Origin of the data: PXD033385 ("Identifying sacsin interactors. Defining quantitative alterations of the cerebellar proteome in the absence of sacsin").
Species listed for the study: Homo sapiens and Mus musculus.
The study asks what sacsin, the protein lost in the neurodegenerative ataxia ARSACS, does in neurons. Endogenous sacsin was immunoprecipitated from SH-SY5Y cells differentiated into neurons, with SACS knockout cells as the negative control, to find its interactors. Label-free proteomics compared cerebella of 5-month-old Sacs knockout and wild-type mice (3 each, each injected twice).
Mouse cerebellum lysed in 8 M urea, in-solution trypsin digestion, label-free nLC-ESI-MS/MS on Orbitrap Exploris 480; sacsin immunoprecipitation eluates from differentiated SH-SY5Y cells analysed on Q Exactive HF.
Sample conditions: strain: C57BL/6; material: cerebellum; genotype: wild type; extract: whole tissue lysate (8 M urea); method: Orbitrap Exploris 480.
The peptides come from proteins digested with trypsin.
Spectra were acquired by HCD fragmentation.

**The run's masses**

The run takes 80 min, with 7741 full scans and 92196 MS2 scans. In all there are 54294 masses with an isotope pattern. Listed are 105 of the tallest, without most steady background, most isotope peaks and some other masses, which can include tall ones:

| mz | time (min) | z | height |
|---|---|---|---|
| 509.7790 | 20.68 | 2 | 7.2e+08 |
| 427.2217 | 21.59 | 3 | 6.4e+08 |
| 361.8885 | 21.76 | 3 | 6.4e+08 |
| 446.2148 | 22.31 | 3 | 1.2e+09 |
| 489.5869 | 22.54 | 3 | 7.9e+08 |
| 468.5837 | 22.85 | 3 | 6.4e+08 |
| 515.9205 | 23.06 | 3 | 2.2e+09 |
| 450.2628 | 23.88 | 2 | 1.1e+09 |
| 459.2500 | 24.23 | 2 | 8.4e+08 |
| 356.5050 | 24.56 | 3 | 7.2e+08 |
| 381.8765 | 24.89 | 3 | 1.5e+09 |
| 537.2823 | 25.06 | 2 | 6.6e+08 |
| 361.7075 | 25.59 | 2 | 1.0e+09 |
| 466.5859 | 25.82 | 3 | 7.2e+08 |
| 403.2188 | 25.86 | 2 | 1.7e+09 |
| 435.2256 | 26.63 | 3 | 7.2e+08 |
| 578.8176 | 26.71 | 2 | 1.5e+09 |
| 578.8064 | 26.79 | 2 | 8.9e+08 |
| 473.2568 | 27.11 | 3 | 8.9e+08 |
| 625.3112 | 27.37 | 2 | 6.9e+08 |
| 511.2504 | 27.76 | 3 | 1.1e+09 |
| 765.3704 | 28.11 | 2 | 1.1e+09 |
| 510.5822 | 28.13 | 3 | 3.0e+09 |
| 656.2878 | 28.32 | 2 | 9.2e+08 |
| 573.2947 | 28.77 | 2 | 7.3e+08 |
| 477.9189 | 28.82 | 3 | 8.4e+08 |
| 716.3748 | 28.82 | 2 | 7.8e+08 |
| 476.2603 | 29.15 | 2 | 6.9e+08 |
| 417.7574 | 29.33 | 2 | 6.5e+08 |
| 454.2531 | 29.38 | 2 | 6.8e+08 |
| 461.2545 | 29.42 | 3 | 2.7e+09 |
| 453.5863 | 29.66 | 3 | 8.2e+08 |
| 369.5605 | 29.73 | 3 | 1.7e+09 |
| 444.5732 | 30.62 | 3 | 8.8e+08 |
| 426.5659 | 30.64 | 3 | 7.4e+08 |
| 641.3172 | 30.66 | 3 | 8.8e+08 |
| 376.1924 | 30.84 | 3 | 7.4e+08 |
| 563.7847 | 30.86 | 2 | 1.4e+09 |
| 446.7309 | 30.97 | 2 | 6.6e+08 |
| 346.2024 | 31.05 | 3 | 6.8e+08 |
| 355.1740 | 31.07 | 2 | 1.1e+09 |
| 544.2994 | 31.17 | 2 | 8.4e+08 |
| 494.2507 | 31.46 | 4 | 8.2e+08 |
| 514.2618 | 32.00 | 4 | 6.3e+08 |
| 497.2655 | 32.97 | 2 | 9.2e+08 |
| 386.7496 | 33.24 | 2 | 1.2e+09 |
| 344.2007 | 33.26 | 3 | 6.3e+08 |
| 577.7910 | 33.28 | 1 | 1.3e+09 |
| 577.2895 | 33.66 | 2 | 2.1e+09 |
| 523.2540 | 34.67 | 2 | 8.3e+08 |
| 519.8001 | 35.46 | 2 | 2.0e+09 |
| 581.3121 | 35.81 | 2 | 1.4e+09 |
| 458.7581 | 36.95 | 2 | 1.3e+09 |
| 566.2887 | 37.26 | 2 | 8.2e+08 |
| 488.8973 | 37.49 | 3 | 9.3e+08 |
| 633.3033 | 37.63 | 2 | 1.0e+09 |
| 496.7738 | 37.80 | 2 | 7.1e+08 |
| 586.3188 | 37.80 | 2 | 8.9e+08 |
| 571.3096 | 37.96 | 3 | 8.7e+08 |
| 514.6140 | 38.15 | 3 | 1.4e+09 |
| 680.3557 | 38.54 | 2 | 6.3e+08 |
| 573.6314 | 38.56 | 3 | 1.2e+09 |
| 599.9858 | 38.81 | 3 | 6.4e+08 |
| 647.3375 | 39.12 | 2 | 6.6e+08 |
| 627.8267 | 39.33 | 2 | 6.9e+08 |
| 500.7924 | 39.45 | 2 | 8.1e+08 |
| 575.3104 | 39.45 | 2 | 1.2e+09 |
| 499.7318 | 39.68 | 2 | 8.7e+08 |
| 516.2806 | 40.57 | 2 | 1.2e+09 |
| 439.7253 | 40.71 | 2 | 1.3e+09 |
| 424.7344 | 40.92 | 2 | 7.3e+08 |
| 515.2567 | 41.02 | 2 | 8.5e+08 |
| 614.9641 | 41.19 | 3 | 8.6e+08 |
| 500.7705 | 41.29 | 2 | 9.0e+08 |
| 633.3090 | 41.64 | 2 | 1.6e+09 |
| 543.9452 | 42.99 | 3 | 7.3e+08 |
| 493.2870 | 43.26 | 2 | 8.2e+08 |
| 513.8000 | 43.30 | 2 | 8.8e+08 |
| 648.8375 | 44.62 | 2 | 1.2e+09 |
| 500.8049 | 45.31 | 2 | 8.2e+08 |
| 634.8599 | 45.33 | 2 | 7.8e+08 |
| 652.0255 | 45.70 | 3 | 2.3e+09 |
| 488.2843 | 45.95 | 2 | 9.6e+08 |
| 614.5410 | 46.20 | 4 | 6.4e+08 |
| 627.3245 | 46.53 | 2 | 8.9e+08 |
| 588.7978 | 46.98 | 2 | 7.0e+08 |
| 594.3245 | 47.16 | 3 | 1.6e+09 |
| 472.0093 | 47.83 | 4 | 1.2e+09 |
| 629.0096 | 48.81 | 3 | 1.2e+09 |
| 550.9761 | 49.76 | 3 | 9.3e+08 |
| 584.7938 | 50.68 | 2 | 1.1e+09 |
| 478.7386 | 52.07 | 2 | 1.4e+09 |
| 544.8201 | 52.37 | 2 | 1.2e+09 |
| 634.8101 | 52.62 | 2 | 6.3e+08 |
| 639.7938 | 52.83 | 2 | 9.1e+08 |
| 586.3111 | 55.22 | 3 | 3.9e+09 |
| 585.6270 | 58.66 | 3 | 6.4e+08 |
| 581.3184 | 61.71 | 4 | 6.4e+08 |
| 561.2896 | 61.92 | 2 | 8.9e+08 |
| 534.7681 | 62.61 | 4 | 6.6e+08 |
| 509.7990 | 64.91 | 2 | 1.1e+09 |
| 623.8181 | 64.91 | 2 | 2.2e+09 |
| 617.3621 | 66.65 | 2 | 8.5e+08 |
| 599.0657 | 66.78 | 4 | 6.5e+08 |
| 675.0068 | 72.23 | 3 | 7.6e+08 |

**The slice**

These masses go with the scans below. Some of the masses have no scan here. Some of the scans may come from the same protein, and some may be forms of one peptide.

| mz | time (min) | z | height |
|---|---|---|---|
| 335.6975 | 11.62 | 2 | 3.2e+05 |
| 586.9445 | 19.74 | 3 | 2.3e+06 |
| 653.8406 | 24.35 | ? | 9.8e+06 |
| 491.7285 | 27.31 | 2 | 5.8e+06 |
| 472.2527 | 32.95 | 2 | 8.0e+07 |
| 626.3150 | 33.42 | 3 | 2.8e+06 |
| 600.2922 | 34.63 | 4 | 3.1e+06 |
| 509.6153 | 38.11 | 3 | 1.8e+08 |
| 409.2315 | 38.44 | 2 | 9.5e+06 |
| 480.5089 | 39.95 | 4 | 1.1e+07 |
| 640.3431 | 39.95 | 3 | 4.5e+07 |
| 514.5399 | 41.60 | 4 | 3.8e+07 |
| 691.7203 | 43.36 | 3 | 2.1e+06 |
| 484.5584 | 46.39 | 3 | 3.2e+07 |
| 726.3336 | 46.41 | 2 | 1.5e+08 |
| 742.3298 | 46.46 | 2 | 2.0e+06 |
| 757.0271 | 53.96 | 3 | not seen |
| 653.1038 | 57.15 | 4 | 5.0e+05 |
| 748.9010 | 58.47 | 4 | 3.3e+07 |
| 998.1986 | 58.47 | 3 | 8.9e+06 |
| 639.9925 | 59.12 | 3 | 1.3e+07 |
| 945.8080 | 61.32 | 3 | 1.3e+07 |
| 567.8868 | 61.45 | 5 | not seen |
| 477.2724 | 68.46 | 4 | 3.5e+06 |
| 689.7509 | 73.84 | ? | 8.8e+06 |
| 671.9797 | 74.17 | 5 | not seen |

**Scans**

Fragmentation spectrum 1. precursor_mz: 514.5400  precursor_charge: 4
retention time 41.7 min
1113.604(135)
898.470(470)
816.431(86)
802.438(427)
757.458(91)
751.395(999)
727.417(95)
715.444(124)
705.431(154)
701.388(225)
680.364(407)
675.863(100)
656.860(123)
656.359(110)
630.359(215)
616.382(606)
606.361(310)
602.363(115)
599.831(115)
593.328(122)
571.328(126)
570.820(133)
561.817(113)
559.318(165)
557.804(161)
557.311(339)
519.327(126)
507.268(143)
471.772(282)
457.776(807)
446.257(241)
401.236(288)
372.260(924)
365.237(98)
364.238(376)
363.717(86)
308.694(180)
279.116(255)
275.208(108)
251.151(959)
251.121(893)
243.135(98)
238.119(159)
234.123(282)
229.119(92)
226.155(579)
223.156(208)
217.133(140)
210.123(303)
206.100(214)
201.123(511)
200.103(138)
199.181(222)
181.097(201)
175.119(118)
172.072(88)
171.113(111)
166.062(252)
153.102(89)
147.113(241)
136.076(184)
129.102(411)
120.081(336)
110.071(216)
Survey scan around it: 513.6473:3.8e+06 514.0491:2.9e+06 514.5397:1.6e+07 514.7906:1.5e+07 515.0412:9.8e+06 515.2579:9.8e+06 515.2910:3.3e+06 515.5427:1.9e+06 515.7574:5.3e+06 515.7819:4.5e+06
Best hit: LHIIEVGT[Dehydrated]PPTGNQPFPKK [favoured]
Assignments: 110.07 (imm H), 120.08 (imm F), 129.10 (y1-H2O), 147.11 (y1), 223.16 (a2), 238.12 (int. GT[Dehydrated]P), 251.15 (b2), 275.21 (y2), 308.69 (y5^2+), 364.24 (b3), 372.26 (y3), 471.77 (b9^2+), 519.33 (y4), 557.31 (y10^2+), 561.82 (b11-H2O^2+), 570.82 (b11^2+), 606.36 (b5), 616.38 (y5), 656.36 (b13^2+), 656.86 (b13^2+ iso1), 675.86 (y13^2+), 705.43 (b6), 727.42 (y6-NH3), 898.47 (y8-NH3), 1113.60 (y10)

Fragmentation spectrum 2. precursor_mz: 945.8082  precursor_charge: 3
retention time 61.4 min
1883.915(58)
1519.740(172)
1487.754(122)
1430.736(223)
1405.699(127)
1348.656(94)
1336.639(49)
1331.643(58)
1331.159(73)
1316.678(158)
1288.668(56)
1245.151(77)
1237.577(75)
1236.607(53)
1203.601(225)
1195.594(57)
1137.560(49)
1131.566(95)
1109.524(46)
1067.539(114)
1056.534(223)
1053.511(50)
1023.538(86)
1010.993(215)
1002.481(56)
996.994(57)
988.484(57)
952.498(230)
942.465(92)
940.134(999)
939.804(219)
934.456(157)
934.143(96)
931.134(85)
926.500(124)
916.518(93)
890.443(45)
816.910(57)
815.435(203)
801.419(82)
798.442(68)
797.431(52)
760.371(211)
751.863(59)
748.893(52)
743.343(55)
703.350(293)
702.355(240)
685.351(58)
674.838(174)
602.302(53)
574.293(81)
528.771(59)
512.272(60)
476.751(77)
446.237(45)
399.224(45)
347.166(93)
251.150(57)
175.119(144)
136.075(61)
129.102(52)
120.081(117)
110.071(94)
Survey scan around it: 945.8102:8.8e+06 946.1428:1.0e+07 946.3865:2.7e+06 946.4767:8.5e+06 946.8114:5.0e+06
Best hit: TNRLAELEEFINGPNNAHIQQVGDR [secure]
Assignments: 110.07 (imm H), 120.08 (imm F), 175.12 (y1), 251.15 (int. HI), 347.17 (y3), 399.22 (y7-H2O^2+), 446.24 (y4), 476.75 (y8^2+), 512.27 (y9^2+), 528.77 (b9^2+), 574.29 (y5), 602.30 (b10^2+), 674.84 (y12^2+), 685.35 (b6), 702.36 (y6), 703.35 (y13^2+), 751.86 (y14-NH3^2+), 760.37 (y14^2+), 797.43 (y7-H2O), 798.44 (b7), 815.44 (y7), 816.91 (y15^2+), 890.44 (y16^2+), 939.80 (precursor-H2O^3+), 940.13 (precursor-NH3^3+), 942.47 (b17^2+), 952.50 (y8), 1002.48 (b18-NH3^2+), 1010.99 (b18^2+), 1023.54 (y9), 1056.53 (b9), 1067.54 (b19^2+), 1131.57 (b20^2+), 1137.56 (y10), 1195.59 (b21^2+), 1203.60 (b10), 1236.61 (b22-NH3^2+), 1245.15 (b22^2+), 1316.68 (b11), 1331.16 (b24^2+), 1331.64 (y12-NH3), 1348.66 (y12), 1405.70 (y13), 1430.74 (b12), 1487.75 (b13), 1519.74 (y14), 1883.92 (b17)

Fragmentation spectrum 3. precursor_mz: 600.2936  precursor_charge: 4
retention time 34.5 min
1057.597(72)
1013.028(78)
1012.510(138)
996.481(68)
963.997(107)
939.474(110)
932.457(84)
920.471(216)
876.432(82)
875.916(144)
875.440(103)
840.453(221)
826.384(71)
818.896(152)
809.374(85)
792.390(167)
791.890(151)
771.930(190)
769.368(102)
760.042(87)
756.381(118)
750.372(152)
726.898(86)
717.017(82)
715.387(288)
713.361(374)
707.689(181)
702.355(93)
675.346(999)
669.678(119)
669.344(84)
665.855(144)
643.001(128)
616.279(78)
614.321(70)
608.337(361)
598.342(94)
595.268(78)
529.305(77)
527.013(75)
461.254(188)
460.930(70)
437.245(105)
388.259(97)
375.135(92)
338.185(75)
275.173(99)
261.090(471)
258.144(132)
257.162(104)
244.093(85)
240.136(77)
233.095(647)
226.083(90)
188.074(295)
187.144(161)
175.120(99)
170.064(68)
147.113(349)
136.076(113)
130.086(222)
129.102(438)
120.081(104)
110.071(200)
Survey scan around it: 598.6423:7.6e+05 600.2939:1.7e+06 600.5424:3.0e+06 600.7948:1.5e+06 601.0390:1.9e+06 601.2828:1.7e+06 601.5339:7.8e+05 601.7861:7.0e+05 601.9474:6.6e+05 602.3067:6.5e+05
Best hit: MENPSC[Carbamidomethyl]HLVDASPSRETVLQK [secure]
Assignments: 110.07 (imm H), 129.10 (y1-H2O), 130.09 (y1-NH3), 147.11 (y1), 226.08 (int. EN-H2O), 233.10 (a2), 244.09 (int. EN), 257.16 (y2-H2O), 258.14 (y2-NH3), 261.09 (b2), 275.17 (y2), 375.14 (b3), 388.26 (y3), 529.31 (y9^2+), 595.27 (int. PSC[Carbamidomethyl]HL), 608.34 (y11^2+), 643.00 (y17^3+), 665.86 (y12^2+), 675.35 (y18^3+), 713.36 (y19^3+), 715.39 (y13^2+), 756.38 (y20^3+), 771.93 (y14^2+), 840.45 (y15^2+), 920.47 (y16^2+), 964.00 (y17^2+), 1012.51 (y18^2+), 1057.60 (y9)

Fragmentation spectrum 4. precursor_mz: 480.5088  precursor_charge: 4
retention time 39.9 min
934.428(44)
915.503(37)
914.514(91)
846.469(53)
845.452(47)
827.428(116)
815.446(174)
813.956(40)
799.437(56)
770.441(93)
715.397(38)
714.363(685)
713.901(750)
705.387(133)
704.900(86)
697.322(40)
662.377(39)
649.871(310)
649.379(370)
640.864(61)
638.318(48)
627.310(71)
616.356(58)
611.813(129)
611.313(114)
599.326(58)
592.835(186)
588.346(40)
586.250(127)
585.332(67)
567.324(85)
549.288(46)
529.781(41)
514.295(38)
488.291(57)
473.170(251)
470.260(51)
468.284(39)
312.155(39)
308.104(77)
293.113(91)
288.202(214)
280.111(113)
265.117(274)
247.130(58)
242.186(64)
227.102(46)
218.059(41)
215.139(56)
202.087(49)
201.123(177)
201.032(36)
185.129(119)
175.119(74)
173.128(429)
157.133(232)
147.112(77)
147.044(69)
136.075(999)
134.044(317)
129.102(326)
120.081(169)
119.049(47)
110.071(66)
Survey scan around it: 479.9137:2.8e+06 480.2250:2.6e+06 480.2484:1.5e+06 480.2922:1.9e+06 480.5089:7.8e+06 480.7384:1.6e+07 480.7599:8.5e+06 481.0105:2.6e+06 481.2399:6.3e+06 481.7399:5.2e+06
Best hit: YESLELCRPVLQQGRK [secure]
Assignments: 129.10 (y1-H2O), 136.08 (imm Y), 147.11 (y1), 265.12 (a2), 293.11 (b2), 488.29 (y4), 592.84 (y10^2+), 599.33 (y5-NH3), 616.36 (y5), 640.86 (y11-NH3^2+), 649.38 (y11^2+), 704.90 (y12-H2O^2+), 705.39 (y12-NH3^2+), 713.90 (y12^2+), 770.44 (y13^2+), 813.96 (y14^2+)

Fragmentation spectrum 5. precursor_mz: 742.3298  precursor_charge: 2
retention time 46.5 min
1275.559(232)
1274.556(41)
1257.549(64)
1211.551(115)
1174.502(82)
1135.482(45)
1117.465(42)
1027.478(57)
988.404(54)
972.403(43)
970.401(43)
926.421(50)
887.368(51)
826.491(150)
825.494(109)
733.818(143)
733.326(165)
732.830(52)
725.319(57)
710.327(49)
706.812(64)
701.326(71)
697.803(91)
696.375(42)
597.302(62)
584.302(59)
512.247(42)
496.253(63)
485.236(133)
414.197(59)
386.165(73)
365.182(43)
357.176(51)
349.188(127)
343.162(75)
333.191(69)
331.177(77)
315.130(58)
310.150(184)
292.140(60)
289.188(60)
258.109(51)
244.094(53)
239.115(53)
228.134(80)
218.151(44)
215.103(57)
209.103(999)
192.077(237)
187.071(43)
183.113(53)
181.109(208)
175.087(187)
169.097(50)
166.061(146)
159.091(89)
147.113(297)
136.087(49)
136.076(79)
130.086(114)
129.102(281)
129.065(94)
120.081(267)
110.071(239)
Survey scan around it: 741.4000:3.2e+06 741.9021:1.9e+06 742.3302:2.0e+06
Best hit: AHTM[Oxidation]TDDVTFW[Oxidation]K [probable]
Assignments: 110.07 (imm H), 120.08 (imm F), 129.10 (y1-H2O), 130.09 (y1-NH3), 147.11 (y1), 159.09 (imm W), 181.11 (a2), 209.10 (b2), 215.10 (int. DV), 239.12 (int. HT), 292.14 (b3-H2O), 310.15 (b3), 331.18 (y2-H2O), 349.19 (y2), 496.25 (y3), 597.30 (y4), 696.38 (y5), 697.80 (y11-H2O^2+), 706.81 (y11^2+), 710.33 (precursor-CH4SO^2+), 733.33 (precursor-H2O^2+), 733.82 (precursor-NH3^2+), 887.37 (b8), 926.42 (y7), 970.40 (b9-H2O), 988.40 (b9), 1027.48 (y8), 1117.47 (b10-H2O), 1135.48 (b10), 1174.50 (y9), 1211.55 (y10-CH4SO), 1257.55 (y10-H2O), 1275.56 (y10)

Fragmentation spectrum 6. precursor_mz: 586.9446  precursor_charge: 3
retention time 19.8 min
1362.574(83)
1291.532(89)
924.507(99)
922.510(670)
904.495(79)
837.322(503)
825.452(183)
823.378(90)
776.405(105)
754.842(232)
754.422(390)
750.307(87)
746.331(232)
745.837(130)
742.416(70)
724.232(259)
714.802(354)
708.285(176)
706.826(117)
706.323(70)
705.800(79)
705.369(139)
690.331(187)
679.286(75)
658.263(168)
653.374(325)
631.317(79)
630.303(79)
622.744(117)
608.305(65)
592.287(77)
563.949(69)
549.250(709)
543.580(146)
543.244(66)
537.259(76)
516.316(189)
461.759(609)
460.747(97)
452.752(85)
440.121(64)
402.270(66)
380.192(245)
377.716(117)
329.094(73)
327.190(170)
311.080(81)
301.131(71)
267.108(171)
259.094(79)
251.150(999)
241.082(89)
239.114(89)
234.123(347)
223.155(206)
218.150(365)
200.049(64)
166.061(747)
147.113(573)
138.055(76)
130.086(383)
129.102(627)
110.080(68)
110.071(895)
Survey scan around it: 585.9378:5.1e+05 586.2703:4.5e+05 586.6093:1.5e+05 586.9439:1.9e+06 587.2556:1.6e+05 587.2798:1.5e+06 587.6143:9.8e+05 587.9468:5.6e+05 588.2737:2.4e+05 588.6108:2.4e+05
Best hit: IHEGC[Carbamidomethyl]E[Dehydrated]EPATHNALAK [favoured]; else IHEGC[Carbamidomethyl]EE[Dehydrated]PATHNALAK [outside chance]
The site of the modification is ambiguous.
Assignments (top candidate): 110.07 (imm H), 129.10 (y1-H2O), 130.09 (y1-NH3), 147.11 (y1), 218.15 (y2), 223.16 (a2), 239.11 (int. TH), 241.08 (int. E[Dehydrated]E), 251.15 (b2), 267.11 (int. HE), 311.08 (int. GC[Carbamidomethyl]E[Dehydrated]-H2O), 327.19 (y6^2+), 329.09 (int. GC[Carbamidomethyl]E[Dehydrated]), 377.72 (y7^2+), 380.19 (b3), 402.27 (y4), 452.75 (y9-H2O^2+), 461.76 (y9^2+), 516.32 (y5), 549.25 (y15^3+), 592.29 (int. PATHNA), 653.37 (y6), 679.29 (b12^2+), 690.33 (y13^2+), 705.80 (b13-H2O^2+), 708.29 (b6), 714.80 (b13^2+), 745.84 (y14-H2O^2+), 746.33 (y14-NH3^2+), 754.42 (y7), 754.84 (y14^2+), 823.38 (y15^2+), 825.45 (y8), 837.32 (b7), 904.50 (y9-H2O), 922.51 (y9)

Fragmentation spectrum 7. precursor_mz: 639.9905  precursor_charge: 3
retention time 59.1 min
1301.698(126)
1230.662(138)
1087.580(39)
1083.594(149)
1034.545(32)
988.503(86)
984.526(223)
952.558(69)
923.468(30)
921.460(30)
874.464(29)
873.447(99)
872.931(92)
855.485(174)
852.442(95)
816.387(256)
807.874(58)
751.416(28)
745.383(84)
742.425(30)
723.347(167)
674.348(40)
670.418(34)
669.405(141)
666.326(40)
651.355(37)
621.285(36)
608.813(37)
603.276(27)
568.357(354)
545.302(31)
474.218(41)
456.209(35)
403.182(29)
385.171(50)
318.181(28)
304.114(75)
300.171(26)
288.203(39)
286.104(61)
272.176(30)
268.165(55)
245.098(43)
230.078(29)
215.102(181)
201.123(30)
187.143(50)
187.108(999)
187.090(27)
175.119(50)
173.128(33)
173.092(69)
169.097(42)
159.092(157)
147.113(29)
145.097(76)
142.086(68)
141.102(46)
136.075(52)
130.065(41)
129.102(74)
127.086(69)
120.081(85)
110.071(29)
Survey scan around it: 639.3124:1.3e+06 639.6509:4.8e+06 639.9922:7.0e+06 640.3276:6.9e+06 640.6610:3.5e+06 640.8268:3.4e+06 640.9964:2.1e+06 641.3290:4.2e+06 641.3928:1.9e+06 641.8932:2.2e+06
Best hit: DVSDTVAFVEWTPPRAK [probable]
Assignments: 120.08 (imm F), 129.10 (y1-H2O), 147.11 (y1), 159.09 (imm W), 187.11 (a2), 201.12 (y2-NH3), 215.10 (b2), 286.10 (int. SDT-H2O), 304.11 (int. SDT), 318.18 (int. VAF), 403.18 (int. VSDT), 568.36 (y5), 651.36 (y11^2+), 669.41 (y6), 751.42 (y13^2+), 852.44 (y15^2+), 855.49 (y7), 984.53 (y8), 1083.59 (y9), 1230.66 (y10), 1301.70 (y11)

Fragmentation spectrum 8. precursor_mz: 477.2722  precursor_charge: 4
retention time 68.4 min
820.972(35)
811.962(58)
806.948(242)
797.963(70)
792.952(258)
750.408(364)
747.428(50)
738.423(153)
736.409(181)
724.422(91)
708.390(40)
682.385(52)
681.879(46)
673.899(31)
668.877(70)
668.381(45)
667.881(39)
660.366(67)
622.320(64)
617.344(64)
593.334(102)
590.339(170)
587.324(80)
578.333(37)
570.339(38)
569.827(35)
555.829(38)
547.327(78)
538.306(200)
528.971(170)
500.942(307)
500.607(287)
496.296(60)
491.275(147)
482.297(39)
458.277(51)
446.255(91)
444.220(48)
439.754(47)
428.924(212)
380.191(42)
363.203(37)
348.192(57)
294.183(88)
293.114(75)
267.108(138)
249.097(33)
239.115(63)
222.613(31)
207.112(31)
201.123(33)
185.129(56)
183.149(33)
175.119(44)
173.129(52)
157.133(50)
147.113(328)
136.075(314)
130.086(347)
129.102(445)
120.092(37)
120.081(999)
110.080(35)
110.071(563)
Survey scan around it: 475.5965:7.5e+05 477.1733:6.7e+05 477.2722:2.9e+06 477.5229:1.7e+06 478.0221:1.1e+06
Best hit: HELIEFRRIAAYLFK [secure]
Assignments: 110.07 (imm H), 120.08 (imm F), 129.10 (y1-H2O), 130.09 (y1-NH3), 136.08 (imm Y), 147.11 (y1), 157.13 (int. IA-CO), 185.13 (int. IA), 239.12 (a2), 249.10 (b2-H2O), 267.11 (b2), 294.18 (y2), 348.19 (y6-NH3^2+), 380.19 (b3), 428.92 (y10^3+), 446.26 (b11^3+), 500.61 (b12^3+), 500.94 (b12^3+ iso1), 538.31 (b13^3+), 547.33 (y13^3+), 587.32 (b14^3+), 590.34 (y14^3+), 622.32 (b5), 660.37 (b11-NH3^2+), 668.88 (b11^2+), 750.41 (b12^2+), 806.95 (b13^2+)

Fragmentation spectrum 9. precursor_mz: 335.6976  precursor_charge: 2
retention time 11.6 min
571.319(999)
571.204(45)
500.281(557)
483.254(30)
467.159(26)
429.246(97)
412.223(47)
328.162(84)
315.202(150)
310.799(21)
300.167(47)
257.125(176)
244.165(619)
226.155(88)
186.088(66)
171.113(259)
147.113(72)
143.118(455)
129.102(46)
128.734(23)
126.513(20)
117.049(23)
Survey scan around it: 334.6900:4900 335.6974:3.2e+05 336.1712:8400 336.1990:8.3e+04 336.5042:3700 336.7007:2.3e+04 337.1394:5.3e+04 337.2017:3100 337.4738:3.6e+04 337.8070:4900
Best hit: VAANAPK [secure]
Assignments: 129.10 (y1-H2O), 143.12 (a2), 147.11 (y1), 171.11 (b2), 186.09 (int. AN), 226.16 (y2-H2O), 244.17 (y2), 257.13 (int. AAN), 315.20 (y3), 328.16 (int. AANA), 429.25 (y4), 483.25 (y5-NH3), 500.28 (y5), 571.32 (y6)

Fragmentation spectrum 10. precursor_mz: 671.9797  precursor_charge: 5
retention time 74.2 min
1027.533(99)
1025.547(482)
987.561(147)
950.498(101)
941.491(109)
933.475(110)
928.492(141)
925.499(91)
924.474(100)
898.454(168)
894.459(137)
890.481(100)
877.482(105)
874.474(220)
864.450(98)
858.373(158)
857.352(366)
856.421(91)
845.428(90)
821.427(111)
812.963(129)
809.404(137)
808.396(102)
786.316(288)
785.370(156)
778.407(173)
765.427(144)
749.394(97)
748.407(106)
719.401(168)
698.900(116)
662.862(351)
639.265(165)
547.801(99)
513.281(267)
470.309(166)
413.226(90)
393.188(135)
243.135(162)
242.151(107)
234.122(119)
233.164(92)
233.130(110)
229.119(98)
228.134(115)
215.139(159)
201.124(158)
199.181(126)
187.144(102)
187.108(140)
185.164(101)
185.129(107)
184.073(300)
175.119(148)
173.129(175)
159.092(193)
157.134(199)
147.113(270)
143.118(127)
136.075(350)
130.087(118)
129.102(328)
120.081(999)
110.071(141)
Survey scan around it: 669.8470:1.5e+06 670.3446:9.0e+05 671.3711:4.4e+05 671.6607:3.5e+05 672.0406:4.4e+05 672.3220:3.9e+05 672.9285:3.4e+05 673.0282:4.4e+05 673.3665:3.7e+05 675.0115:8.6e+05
Best hit: AIQFYLEFKPLLLNDLLMVLSPRLDHTR [probable]
Assignments: 110.07 (imm H), 120.08 (imm F), 136.08 (imm Y), 157.13 (a2), 175.12 (y1), 185.13 (b2), 413.23 (y3), 662.86 (y11^2+), 719.40 (y12^2+), 890.48 (y15^2+)

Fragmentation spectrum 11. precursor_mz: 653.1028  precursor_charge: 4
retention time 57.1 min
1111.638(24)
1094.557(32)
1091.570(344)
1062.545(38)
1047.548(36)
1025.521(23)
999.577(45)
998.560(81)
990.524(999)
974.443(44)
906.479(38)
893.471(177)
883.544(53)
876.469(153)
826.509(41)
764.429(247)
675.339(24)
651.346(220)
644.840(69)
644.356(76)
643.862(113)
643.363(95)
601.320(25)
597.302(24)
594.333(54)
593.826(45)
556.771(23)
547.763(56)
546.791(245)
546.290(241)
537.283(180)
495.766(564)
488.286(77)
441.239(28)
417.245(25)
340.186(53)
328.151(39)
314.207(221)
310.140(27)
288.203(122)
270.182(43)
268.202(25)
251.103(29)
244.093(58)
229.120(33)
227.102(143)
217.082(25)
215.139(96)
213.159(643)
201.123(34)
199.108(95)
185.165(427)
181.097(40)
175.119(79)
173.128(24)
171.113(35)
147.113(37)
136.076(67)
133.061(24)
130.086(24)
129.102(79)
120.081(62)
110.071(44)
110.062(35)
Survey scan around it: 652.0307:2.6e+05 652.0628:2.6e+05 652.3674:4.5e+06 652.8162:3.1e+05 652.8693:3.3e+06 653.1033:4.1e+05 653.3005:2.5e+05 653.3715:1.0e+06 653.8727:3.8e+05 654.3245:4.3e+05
Best hit: EQARSPPTSASVSTVIDGPTQILVR [probable]
Assignments: 175.12 (y1), 547.76 (b11-H2O^2+), 556.77 (b11^2+), 597.30 (b12-H2O^2+), 826.51 (y7), 883.54 (y8), 998.56 (y9), 1025.52 (b10), 1111.64 (y10)
Apparently also in the isolation window: VLTPELYAELR, charge 2, m/z 652.37; its peaks: 213.16 (b2), 288.20 (y2), 314.21 (b3), 417.25 (y3), 651.35 (y5), 764.43 (y6), 893.47 (y7), 990.52 (y8), 1091.57 (y9)

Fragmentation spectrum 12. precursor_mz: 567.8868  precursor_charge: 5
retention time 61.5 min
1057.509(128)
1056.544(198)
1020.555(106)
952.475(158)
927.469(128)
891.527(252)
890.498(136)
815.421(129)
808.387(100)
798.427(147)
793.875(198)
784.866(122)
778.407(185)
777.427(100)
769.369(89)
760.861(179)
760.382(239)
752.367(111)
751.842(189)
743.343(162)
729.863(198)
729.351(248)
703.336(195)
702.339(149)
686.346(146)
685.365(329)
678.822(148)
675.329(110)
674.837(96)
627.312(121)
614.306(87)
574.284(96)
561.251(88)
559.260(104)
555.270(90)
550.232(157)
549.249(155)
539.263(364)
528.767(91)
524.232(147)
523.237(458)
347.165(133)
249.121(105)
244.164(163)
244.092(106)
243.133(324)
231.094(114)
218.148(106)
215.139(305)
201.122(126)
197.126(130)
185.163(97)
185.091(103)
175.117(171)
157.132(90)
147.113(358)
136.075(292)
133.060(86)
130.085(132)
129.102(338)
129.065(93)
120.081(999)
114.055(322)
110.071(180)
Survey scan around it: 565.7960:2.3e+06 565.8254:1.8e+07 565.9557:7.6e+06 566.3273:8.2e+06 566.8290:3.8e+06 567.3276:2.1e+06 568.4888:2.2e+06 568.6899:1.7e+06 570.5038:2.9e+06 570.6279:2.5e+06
The same neutral mass as scan 2, in a different charge state and at about the same time. Shared peaks include scan 2's y1, y3, y5, y6, y7, y12^2+, y13^2+ and y14^2+.
Best hit: TNRLAELEEFINGPNNAHIQQVGDR [probable]
Assignments: 110.07 (imm H), 120.08 (imm F), 175.12 (y1), 347.17 (y3), 528.77 (b9^2+), 574.28 (y5), 674.84 (y12^2+), 685.37 (b6), 702.34 (y6), 703.34 (y13^2+), 751.84 (y14-NH3^2+), 760.38 (y14^2+), 798.43 (b7), 808.39 (y15-NH3^2+), 815.42 (y7), 927.47 (b8), 952.48 (y8), 1056.54 (b9)

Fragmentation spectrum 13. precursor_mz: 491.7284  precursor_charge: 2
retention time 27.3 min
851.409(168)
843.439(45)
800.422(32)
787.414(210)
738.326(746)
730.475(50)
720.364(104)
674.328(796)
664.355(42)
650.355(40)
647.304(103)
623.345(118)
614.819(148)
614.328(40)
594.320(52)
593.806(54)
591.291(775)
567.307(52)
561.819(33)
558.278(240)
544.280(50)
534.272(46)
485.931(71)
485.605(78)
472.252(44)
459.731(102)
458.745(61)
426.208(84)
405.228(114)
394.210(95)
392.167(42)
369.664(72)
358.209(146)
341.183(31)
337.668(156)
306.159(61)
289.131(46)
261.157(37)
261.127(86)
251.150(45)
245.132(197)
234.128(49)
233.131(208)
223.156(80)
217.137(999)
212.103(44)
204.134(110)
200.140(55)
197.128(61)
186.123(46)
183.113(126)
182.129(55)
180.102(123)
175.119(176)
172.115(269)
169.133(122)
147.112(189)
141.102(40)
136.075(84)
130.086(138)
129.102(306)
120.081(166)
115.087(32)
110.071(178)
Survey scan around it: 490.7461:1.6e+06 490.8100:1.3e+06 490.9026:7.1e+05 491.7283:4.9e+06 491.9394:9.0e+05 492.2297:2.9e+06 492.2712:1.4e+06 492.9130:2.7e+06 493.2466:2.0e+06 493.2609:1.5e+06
Best hit: MLM[Oxidation]GEVMR [secure]
Assignments: 175.12 (y1), 217.14 (a2), 245.13 (b2), 289.13 (y2-NH3), 306.16 (y2), 337.67 (y6-CH4SO^2+), 369.66 (y6^2+), 392.17 (b3), 394.21 (y7-CH4SO^2+), 405.23 (y3), 426.21 (y7^2+), 459.73 (precursor-CH4SO^2+), 534.27 (y4), 591.29 (y5), 674.33 (y6-CH4SO), 738.33 (y6), 787.41 (y7-CH4SO), 851.41 (y7)

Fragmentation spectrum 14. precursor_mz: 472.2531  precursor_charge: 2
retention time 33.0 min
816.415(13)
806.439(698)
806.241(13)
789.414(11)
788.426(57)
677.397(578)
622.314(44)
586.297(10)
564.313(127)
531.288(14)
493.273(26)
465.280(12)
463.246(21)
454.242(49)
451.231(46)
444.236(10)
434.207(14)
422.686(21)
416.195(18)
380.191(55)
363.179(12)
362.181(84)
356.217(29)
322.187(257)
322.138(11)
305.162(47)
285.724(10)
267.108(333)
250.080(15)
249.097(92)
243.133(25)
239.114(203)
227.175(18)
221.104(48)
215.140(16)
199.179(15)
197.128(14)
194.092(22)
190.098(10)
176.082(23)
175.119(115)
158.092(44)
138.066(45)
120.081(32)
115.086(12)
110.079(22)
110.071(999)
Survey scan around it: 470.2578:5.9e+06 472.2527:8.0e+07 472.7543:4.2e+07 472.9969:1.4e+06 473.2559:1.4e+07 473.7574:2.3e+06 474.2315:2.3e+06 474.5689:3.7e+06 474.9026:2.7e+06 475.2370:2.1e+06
Against scan 8, this peptide measures about 962.57 Da lighter. Shared peaks include scan 8's b2, b3 and b5.
Best hit: HELIEFR [secure]
Assignments: 110.07 (imm H), 120.08 (imm F), 158.09 (y1-NH3), 175.12 (y1), 199.18 (int. LI-CO), 215.14 (int. EL-CO), 227.18 (int. LI), 239.11 (a2), 243.13 (int. EL), 249.10 (b2-H2O), 267.11 (b2), 305.16 (y2-NH3), 322.19 (y2), 356.22 (int. ELI), 362.18 (b3-H2O), 380.19 (b3), 434.21 (y3-NH3), 451.23 (y3), 463.25 (precursor-H2O^2+), 465.28 (a4), 493.27 (b4), 564.31 (y4), 622.31 (b5), 677.40 (y5), 788.43 (y6-H2O), 789.41 (y6-NH3), 806.44 (y6)

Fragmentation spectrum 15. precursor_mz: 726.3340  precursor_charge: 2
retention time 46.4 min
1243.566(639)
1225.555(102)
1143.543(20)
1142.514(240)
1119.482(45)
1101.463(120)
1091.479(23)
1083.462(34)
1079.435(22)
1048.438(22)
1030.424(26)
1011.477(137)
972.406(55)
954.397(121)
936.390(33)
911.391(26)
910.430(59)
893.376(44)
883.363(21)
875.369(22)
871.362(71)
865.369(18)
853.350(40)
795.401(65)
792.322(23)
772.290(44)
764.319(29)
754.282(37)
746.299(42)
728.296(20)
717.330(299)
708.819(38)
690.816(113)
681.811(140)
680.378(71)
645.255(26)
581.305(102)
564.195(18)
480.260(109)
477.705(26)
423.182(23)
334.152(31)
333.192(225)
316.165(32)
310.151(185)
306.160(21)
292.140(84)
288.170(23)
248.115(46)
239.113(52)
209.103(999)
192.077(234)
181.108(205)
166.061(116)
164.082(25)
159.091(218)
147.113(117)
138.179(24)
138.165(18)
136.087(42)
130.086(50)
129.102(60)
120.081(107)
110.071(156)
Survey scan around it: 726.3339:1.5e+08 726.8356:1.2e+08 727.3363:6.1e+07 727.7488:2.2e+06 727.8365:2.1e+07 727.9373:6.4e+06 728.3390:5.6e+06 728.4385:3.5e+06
Compared with scan 5, the neutral mass is about 31.99 Da lighter. The peaks in common include that scan's b2, b3 and y1. Moved by the same mass, divided by the ion's charge: that scan's y9 to 1142.51, y10 to 1243.57, y11^2+ to 690.82.
Best hit: AHTMTDDVTFWK [secure]
Assignments: 110.07 (imm H), 120.08 (imm F), 129.10 (y1-H2O), 130.09 (y1-NH3), 147.11 (y1), 159.09 (imm W), 181.11 (a2), 209.10 (b2), 239.11 (int. HT), 292.14 (b3-H2O), 310.15 (b3), 316.17 (y2-NH3), 333.19 (y2), 423.18 (b4-H2O), 477.71 (b9-H2O^2+), 480.26 (y3), 581.31 (y4), 680.38 (y5), 681.81 (y11-H2O^2+), 690.82 (y11^2+), 717.33 (precursor-H2O^2+), 754.28 (b7-H2O), 772.29 (b7), 795.40 (y6), 853.35 (b8-H2O), 871.36 (b8), 910.43 (y7), 954.40 (b9-H2O), 972.41 (b9), 1011.48 (y8), 1091.48 (a10), 1101.46 (b10-H2O), 1119.48 (b10), 1142.51 (y9), 1225.56 (y10-H2O), 1243.57 (y10)

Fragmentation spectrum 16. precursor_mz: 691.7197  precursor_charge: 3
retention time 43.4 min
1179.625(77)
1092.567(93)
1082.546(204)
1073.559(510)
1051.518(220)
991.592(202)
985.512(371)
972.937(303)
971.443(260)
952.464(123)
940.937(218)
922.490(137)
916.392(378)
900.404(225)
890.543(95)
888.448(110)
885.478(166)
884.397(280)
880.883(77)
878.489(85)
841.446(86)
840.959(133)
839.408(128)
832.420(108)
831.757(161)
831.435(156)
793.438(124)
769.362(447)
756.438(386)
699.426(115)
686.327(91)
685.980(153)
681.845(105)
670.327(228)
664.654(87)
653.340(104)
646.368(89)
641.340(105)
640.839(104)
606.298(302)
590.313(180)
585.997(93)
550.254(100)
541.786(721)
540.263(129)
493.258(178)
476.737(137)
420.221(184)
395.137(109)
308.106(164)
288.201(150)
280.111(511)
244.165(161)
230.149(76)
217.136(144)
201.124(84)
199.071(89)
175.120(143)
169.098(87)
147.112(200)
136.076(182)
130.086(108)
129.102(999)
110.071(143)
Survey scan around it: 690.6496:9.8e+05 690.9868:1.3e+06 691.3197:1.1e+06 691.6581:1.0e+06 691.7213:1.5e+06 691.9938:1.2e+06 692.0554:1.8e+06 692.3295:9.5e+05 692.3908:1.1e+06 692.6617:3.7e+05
Best hit: KLHIIEVGTPPTGNQPFPK [probable]
Assignments: 110.07 (imm H), 129.10 (y1-H2O), 130.09 (y1-NH3), 147.11 (y1), 244.17 (y2), 493.26 (y9^2+), 541.79 (y10^2+), 793.44 (b15^2+), 888.45 (y8), 890.54 (b8), 985.51 (y9), 991.59 (b9)

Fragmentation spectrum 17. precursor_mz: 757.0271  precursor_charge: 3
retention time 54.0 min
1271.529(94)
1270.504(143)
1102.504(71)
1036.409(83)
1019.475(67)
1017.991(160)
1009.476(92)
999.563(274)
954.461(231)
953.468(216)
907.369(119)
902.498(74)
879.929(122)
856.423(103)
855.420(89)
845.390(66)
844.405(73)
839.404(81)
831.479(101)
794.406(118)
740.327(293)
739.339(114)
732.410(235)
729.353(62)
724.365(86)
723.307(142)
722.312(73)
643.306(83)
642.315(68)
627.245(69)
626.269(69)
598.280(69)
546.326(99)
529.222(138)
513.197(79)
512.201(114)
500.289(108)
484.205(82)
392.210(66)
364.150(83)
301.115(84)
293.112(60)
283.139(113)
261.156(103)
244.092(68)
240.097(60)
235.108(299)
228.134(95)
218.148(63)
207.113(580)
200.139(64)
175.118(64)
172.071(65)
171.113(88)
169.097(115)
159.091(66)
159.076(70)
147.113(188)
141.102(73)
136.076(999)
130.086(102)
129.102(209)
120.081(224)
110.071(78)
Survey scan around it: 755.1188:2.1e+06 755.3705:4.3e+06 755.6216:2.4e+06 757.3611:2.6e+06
Best hit: AYEFAERC[Carbamidomethyl]NEPAVWSQLAK [secure]
Assignments: 120.08 (imm F), 129.10 (y1-H2O), 130.09 (y1-NH3), 136.08 (imm Y), 141.10 (int. PA-CO), 147.11 (y1), 159.09 (imm W), 169.10 (int. PA), 171.11 (int. AV), 200.14 (y2-H2O), 207.11 (a2), 218.15 (y2), 235.11 (b2), 244.09 (int. NE), 293.11 (int. YE), 364.15 (b3), 500.29 (y9^2+), 546.33 (y5), 627.25 (b10-NH3^2+), 732.41 (y6), 831.48 (y7), 844.41 (y14^2+), 879.93 (y15^2+), 902.50 (y8), 953.47 (y16^2+), 999.56 (y9), 1009.48 (y17-NH3^2+), 1017.99 (y17^2+), 1270.50 (b10)

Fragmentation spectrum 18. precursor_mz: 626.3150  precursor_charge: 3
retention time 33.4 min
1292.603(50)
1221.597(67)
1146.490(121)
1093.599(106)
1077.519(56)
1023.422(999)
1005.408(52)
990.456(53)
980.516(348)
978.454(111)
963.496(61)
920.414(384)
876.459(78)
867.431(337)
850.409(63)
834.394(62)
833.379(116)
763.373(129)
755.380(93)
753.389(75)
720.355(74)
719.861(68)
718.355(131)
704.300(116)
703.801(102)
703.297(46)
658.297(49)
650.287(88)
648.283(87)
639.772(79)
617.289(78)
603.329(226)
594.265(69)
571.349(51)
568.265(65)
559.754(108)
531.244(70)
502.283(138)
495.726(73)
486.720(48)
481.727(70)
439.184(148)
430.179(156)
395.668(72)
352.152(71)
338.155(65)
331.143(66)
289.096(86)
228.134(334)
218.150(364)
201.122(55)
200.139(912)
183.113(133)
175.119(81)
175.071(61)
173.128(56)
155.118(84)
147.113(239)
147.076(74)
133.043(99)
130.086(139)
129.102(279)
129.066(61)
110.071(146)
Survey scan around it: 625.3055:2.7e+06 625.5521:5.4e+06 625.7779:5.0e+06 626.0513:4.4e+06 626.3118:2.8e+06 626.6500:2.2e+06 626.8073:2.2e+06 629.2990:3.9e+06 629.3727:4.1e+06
Best hit: HSSLAGCQIINYRTDAK [probable]
Assignments: 110.07 (imm H), 129.10 (y1-H2O), 130.09 (y1-NH3), 147.11 (y1), 200.14 (y2-H2O), 201.12 (y2-NH3), 218.15 (y2), 289.10 (int. GCQ), 718.36 (y13-NH3^2+), 753.39 (y6), 850.41 (y7-NH3), 867.43 (y7), 963.50 (y8-NH3), 980.52 (y8), 1093.60 (y9)

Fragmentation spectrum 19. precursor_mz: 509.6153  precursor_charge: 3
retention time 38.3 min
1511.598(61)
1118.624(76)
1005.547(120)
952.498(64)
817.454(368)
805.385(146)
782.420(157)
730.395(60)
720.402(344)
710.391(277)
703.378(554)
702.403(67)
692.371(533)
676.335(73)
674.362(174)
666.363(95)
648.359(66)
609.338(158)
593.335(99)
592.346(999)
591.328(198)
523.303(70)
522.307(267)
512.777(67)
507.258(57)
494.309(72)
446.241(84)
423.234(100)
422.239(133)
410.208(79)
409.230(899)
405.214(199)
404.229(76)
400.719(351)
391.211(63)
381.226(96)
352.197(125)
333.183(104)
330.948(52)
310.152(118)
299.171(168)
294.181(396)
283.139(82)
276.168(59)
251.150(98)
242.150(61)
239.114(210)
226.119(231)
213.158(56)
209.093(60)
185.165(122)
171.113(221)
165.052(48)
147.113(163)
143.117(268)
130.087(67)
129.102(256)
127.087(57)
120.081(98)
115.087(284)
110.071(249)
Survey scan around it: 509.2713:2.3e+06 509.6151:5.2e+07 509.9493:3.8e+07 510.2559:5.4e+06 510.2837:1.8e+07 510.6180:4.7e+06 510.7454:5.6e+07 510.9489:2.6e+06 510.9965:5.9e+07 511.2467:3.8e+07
Best hit: VATHLSTPQGLQFK [secure]
Assignments: 110.07 (imm H), 120.08 (imm F), 129.10 (y1-H2O), 130.09 (y1-NH3), 143.12 (a2), 147.11 (y1), 171.11 (b2), 226.12 (int. PQ), 239.11 (int. TH), 242.15 (int. LQ), 251.15 (int. HL), 283.14 (int. PQG), 294.18 (y2), 299.17 (int. QGL), 310.15 (int. ATH), 352.20 (y6-NH3^2+), 391.21 (b4-H2O), 400.72 (y7-NH3^2+), 404.23 (b8^2+), 405.21 (y3-NH3), 409.23 (y7^2+), 422.24 (y3), 423.23 (int. ATHL), 446.24 (int. GLQF), 494.31 (a5), 522.31 (b5), 591.33 (b6-H2O), 592.35 (y5), 609.34 (b6), 692.37 (b7-H2O), 703.38 (y6-NH3), 710.39 (b7), 720.40 (y6), 817.45 (y7), 1005.55 (y9), 1118.62 (y10)

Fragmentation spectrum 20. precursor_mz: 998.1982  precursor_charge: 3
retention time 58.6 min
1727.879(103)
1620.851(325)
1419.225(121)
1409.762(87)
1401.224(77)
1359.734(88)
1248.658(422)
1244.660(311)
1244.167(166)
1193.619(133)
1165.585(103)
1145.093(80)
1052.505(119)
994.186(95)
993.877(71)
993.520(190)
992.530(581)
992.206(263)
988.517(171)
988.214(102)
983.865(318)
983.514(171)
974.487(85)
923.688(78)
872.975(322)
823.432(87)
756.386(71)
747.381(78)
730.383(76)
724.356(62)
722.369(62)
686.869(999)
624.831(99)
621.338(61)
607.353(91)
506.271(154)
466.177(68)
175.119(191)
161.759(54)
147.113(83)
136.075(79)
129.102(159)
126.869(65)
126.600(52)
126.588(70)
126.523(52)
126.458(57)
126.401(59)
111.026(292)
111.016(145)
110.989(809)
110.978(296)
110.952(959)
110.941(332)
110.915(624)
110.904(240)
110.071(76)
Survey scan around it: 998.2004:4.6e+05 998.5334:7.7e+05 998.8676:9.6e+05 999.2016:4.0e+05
Best hit: VSYRPTQVGRLDSSVVPNTVTEFAITR [probable]
Assignments: 136.08 (imm Y), 175.12 (y1), 506.27 (b4), 607.35 (y5), 624.83 (y11^2+), 686.87 (b12^2+), 730.38 (b13^2+), 823.43 (b15^2+), 872.98 (b16^2+), 988.52 (b9), 992.21 (precursor-H2O^3+), 992.53 (precursor-NH3^3+), 1145.09 (y21^2+), 1193.62 (b22^2+), 1244.17 (y23^2+), 1244.66 (y23^2+ iso1), 1248.66 (y11), 1401.22 (b26-NH3^2+), 1620.85 (y15), 1727.88 (b16-NH3)

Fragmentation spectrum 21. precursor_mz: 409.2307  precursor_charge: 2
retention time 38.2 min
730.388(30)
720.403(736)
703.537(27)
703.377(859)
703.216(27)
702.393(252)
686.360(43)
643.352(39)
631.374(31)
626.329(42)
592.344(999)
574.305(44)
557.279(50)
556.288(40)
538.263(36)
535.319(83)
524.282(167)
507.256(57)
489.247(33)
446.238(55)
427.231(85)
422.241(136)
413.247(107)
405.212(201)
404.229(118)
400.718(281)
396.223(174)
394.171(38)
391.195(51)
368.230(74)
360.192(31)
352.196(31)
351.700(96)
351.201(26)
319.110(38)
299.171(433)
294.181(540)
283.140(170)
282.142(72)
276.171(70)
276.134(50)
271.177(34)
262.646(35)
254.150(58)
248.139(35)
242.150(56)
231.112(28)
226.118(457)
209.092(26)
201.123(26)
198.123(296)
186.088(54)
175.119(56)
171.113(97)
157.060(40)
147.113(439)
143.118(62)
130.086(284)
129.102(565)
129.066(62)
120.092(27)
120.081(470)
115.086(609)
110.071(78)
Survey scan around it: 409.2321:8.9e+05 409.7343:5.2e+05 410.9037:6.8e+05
Compared with scan 19, this peptide measures about 709.38 Da lighter. Recurring here: scan 19's y1, y2, y3, y5 and y6.
Best hit: PQGLQFK [secure]
Assignments: 120.08 (imm F), 129.10 (y1-H2O), 130.09 (y1-NH3), 143.12 (int. GL-CO), 147.11 (y1), 171.11 (int. GL), 186.09 (int. QG), 198.12 (a2), 209.09 (b2-NH3), 226.12 (b2), 242.15 (int. LQ), 248.14 (int. QF-CO), 276.13 (int. QF), 276.17 (y2-H2O), 283.14 (b3), 294.18 (y2), 299.17 (int. QGL), 352.20 (y6-NH3^2+), 368.23 (a4), 396.22 (b4), 400.72 (precursor-NH3^2+), 404.23 (y3-H2O), 405.21 (y3-NH3), 422.24 (y3), 427.23 (int. QGLQ), 446.24 (int. GLQF), 507.26 (b5-NH3), 524.28 (b5), 535.32 (y4), 592.34 (y5), 703.38 (y6-NH3), 720.40 (y6)

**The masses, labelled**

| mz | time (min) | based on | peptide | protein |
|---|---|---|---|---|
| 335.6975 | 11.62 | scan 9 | VAANAPK | Cltc |
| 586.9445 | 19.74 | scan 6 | IHEGC[Carbamidomethyl]E[Dehydrated]EPATHNALAK (site uncertain) | Cltc |
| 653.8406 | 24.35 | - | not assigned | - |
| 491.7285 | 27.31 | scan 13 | MLM[Oxidation]GEVMR | Atp6v1d |
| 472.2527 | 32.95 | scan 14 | HELIEFR | Cltc |
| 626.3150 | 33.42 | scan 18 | HSSLAGCQIINYRTDAK | Cltc |
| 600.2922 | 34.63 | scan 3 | MENPSC[Carbamidomethyl]HLVDASPSRETVLQK | Cmpk2 |
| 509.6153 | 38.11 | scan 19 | VATHLSTPQGLQFK | Tnr |
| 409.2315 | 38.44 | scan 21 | PQGLQFK | Tnr |
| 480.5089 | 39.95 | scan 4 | YESLELCRPVLQQGRK | Cltc |
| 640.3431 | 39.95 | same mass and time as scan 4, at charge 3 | YESLELCRPVLQQGRK | Cltc |
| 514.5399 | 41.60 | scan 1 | LHIIEVGT[Dehydrated]PPTGNQPFPKK (uncertain) | Cltc, if the peptide is right |
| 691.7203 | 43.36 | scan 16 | KLHIIEVGTPPTGNQPFPK | Cltc |
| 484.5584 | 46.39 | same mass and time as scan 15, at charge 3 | AHTMTDDVTFWK | Cltc |
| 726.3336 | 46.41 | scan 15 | AHTMTDDVTFWK | Cltc |
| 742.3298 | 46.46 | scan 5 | AHTM[Oxidation]TDDVTFW[Oxidation]K | Cltc |
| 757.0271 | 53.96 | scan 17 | AYEFAERC[Carbamidomethyl]NEPAVWSQLAK | Cltc |
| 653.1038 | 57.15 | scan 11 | EQARSPPTSASVSTVIDGPTQILVR | Tnr |
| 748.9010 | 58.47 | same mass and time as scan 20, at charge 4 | VSYRPTQVGRLDSSVVPNTVTEFAITR | Tnr |
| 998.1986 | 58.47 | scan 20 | VSYRPTQVGRLDSSVVPNTVTEFAITR | Tnr |
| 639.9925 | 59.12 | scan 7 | DVSDTVAFVEWTPPRAK | Tnr |
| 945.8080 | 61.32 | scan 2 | TNRLAELEEFINGPNNAHIQQVGDR | Cltc |
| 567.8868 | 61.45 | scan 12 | TNRLAELEEFINGPNNAHIQQVGDR | Cltc |
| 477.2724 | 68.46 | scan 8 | HELIEFRRIAAYLFK | Cltc |
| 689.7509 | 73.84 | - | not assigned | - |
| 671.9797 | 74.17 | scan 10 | AIQFYLEFKPLLLNDLLMVLSPRLDHTR | Cltc |

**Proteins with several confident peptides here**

- Scans 2, 4, 5, 6, 8, 9, 10, 12, 14, 15, 16, 17 and 18: 11 peptides of Clathrin heavy chain 1 (Cltc, Q68FD5). These scans cover residues 101-112, 145-161, 227-245, 383-389, 430-445, 866-881, 1095-1113, 1180-1204, 1407-1434 and 1502-1516 of its 1675 residues. Scan 1 may belong here too.
- Scans 7, 11, 19, 20 and 21: 5 peptides of Tenascin-R (Tnr, Q8BYI9). These scans cover residues 411-424, 489-530 and 896-922 of its 1358 residues.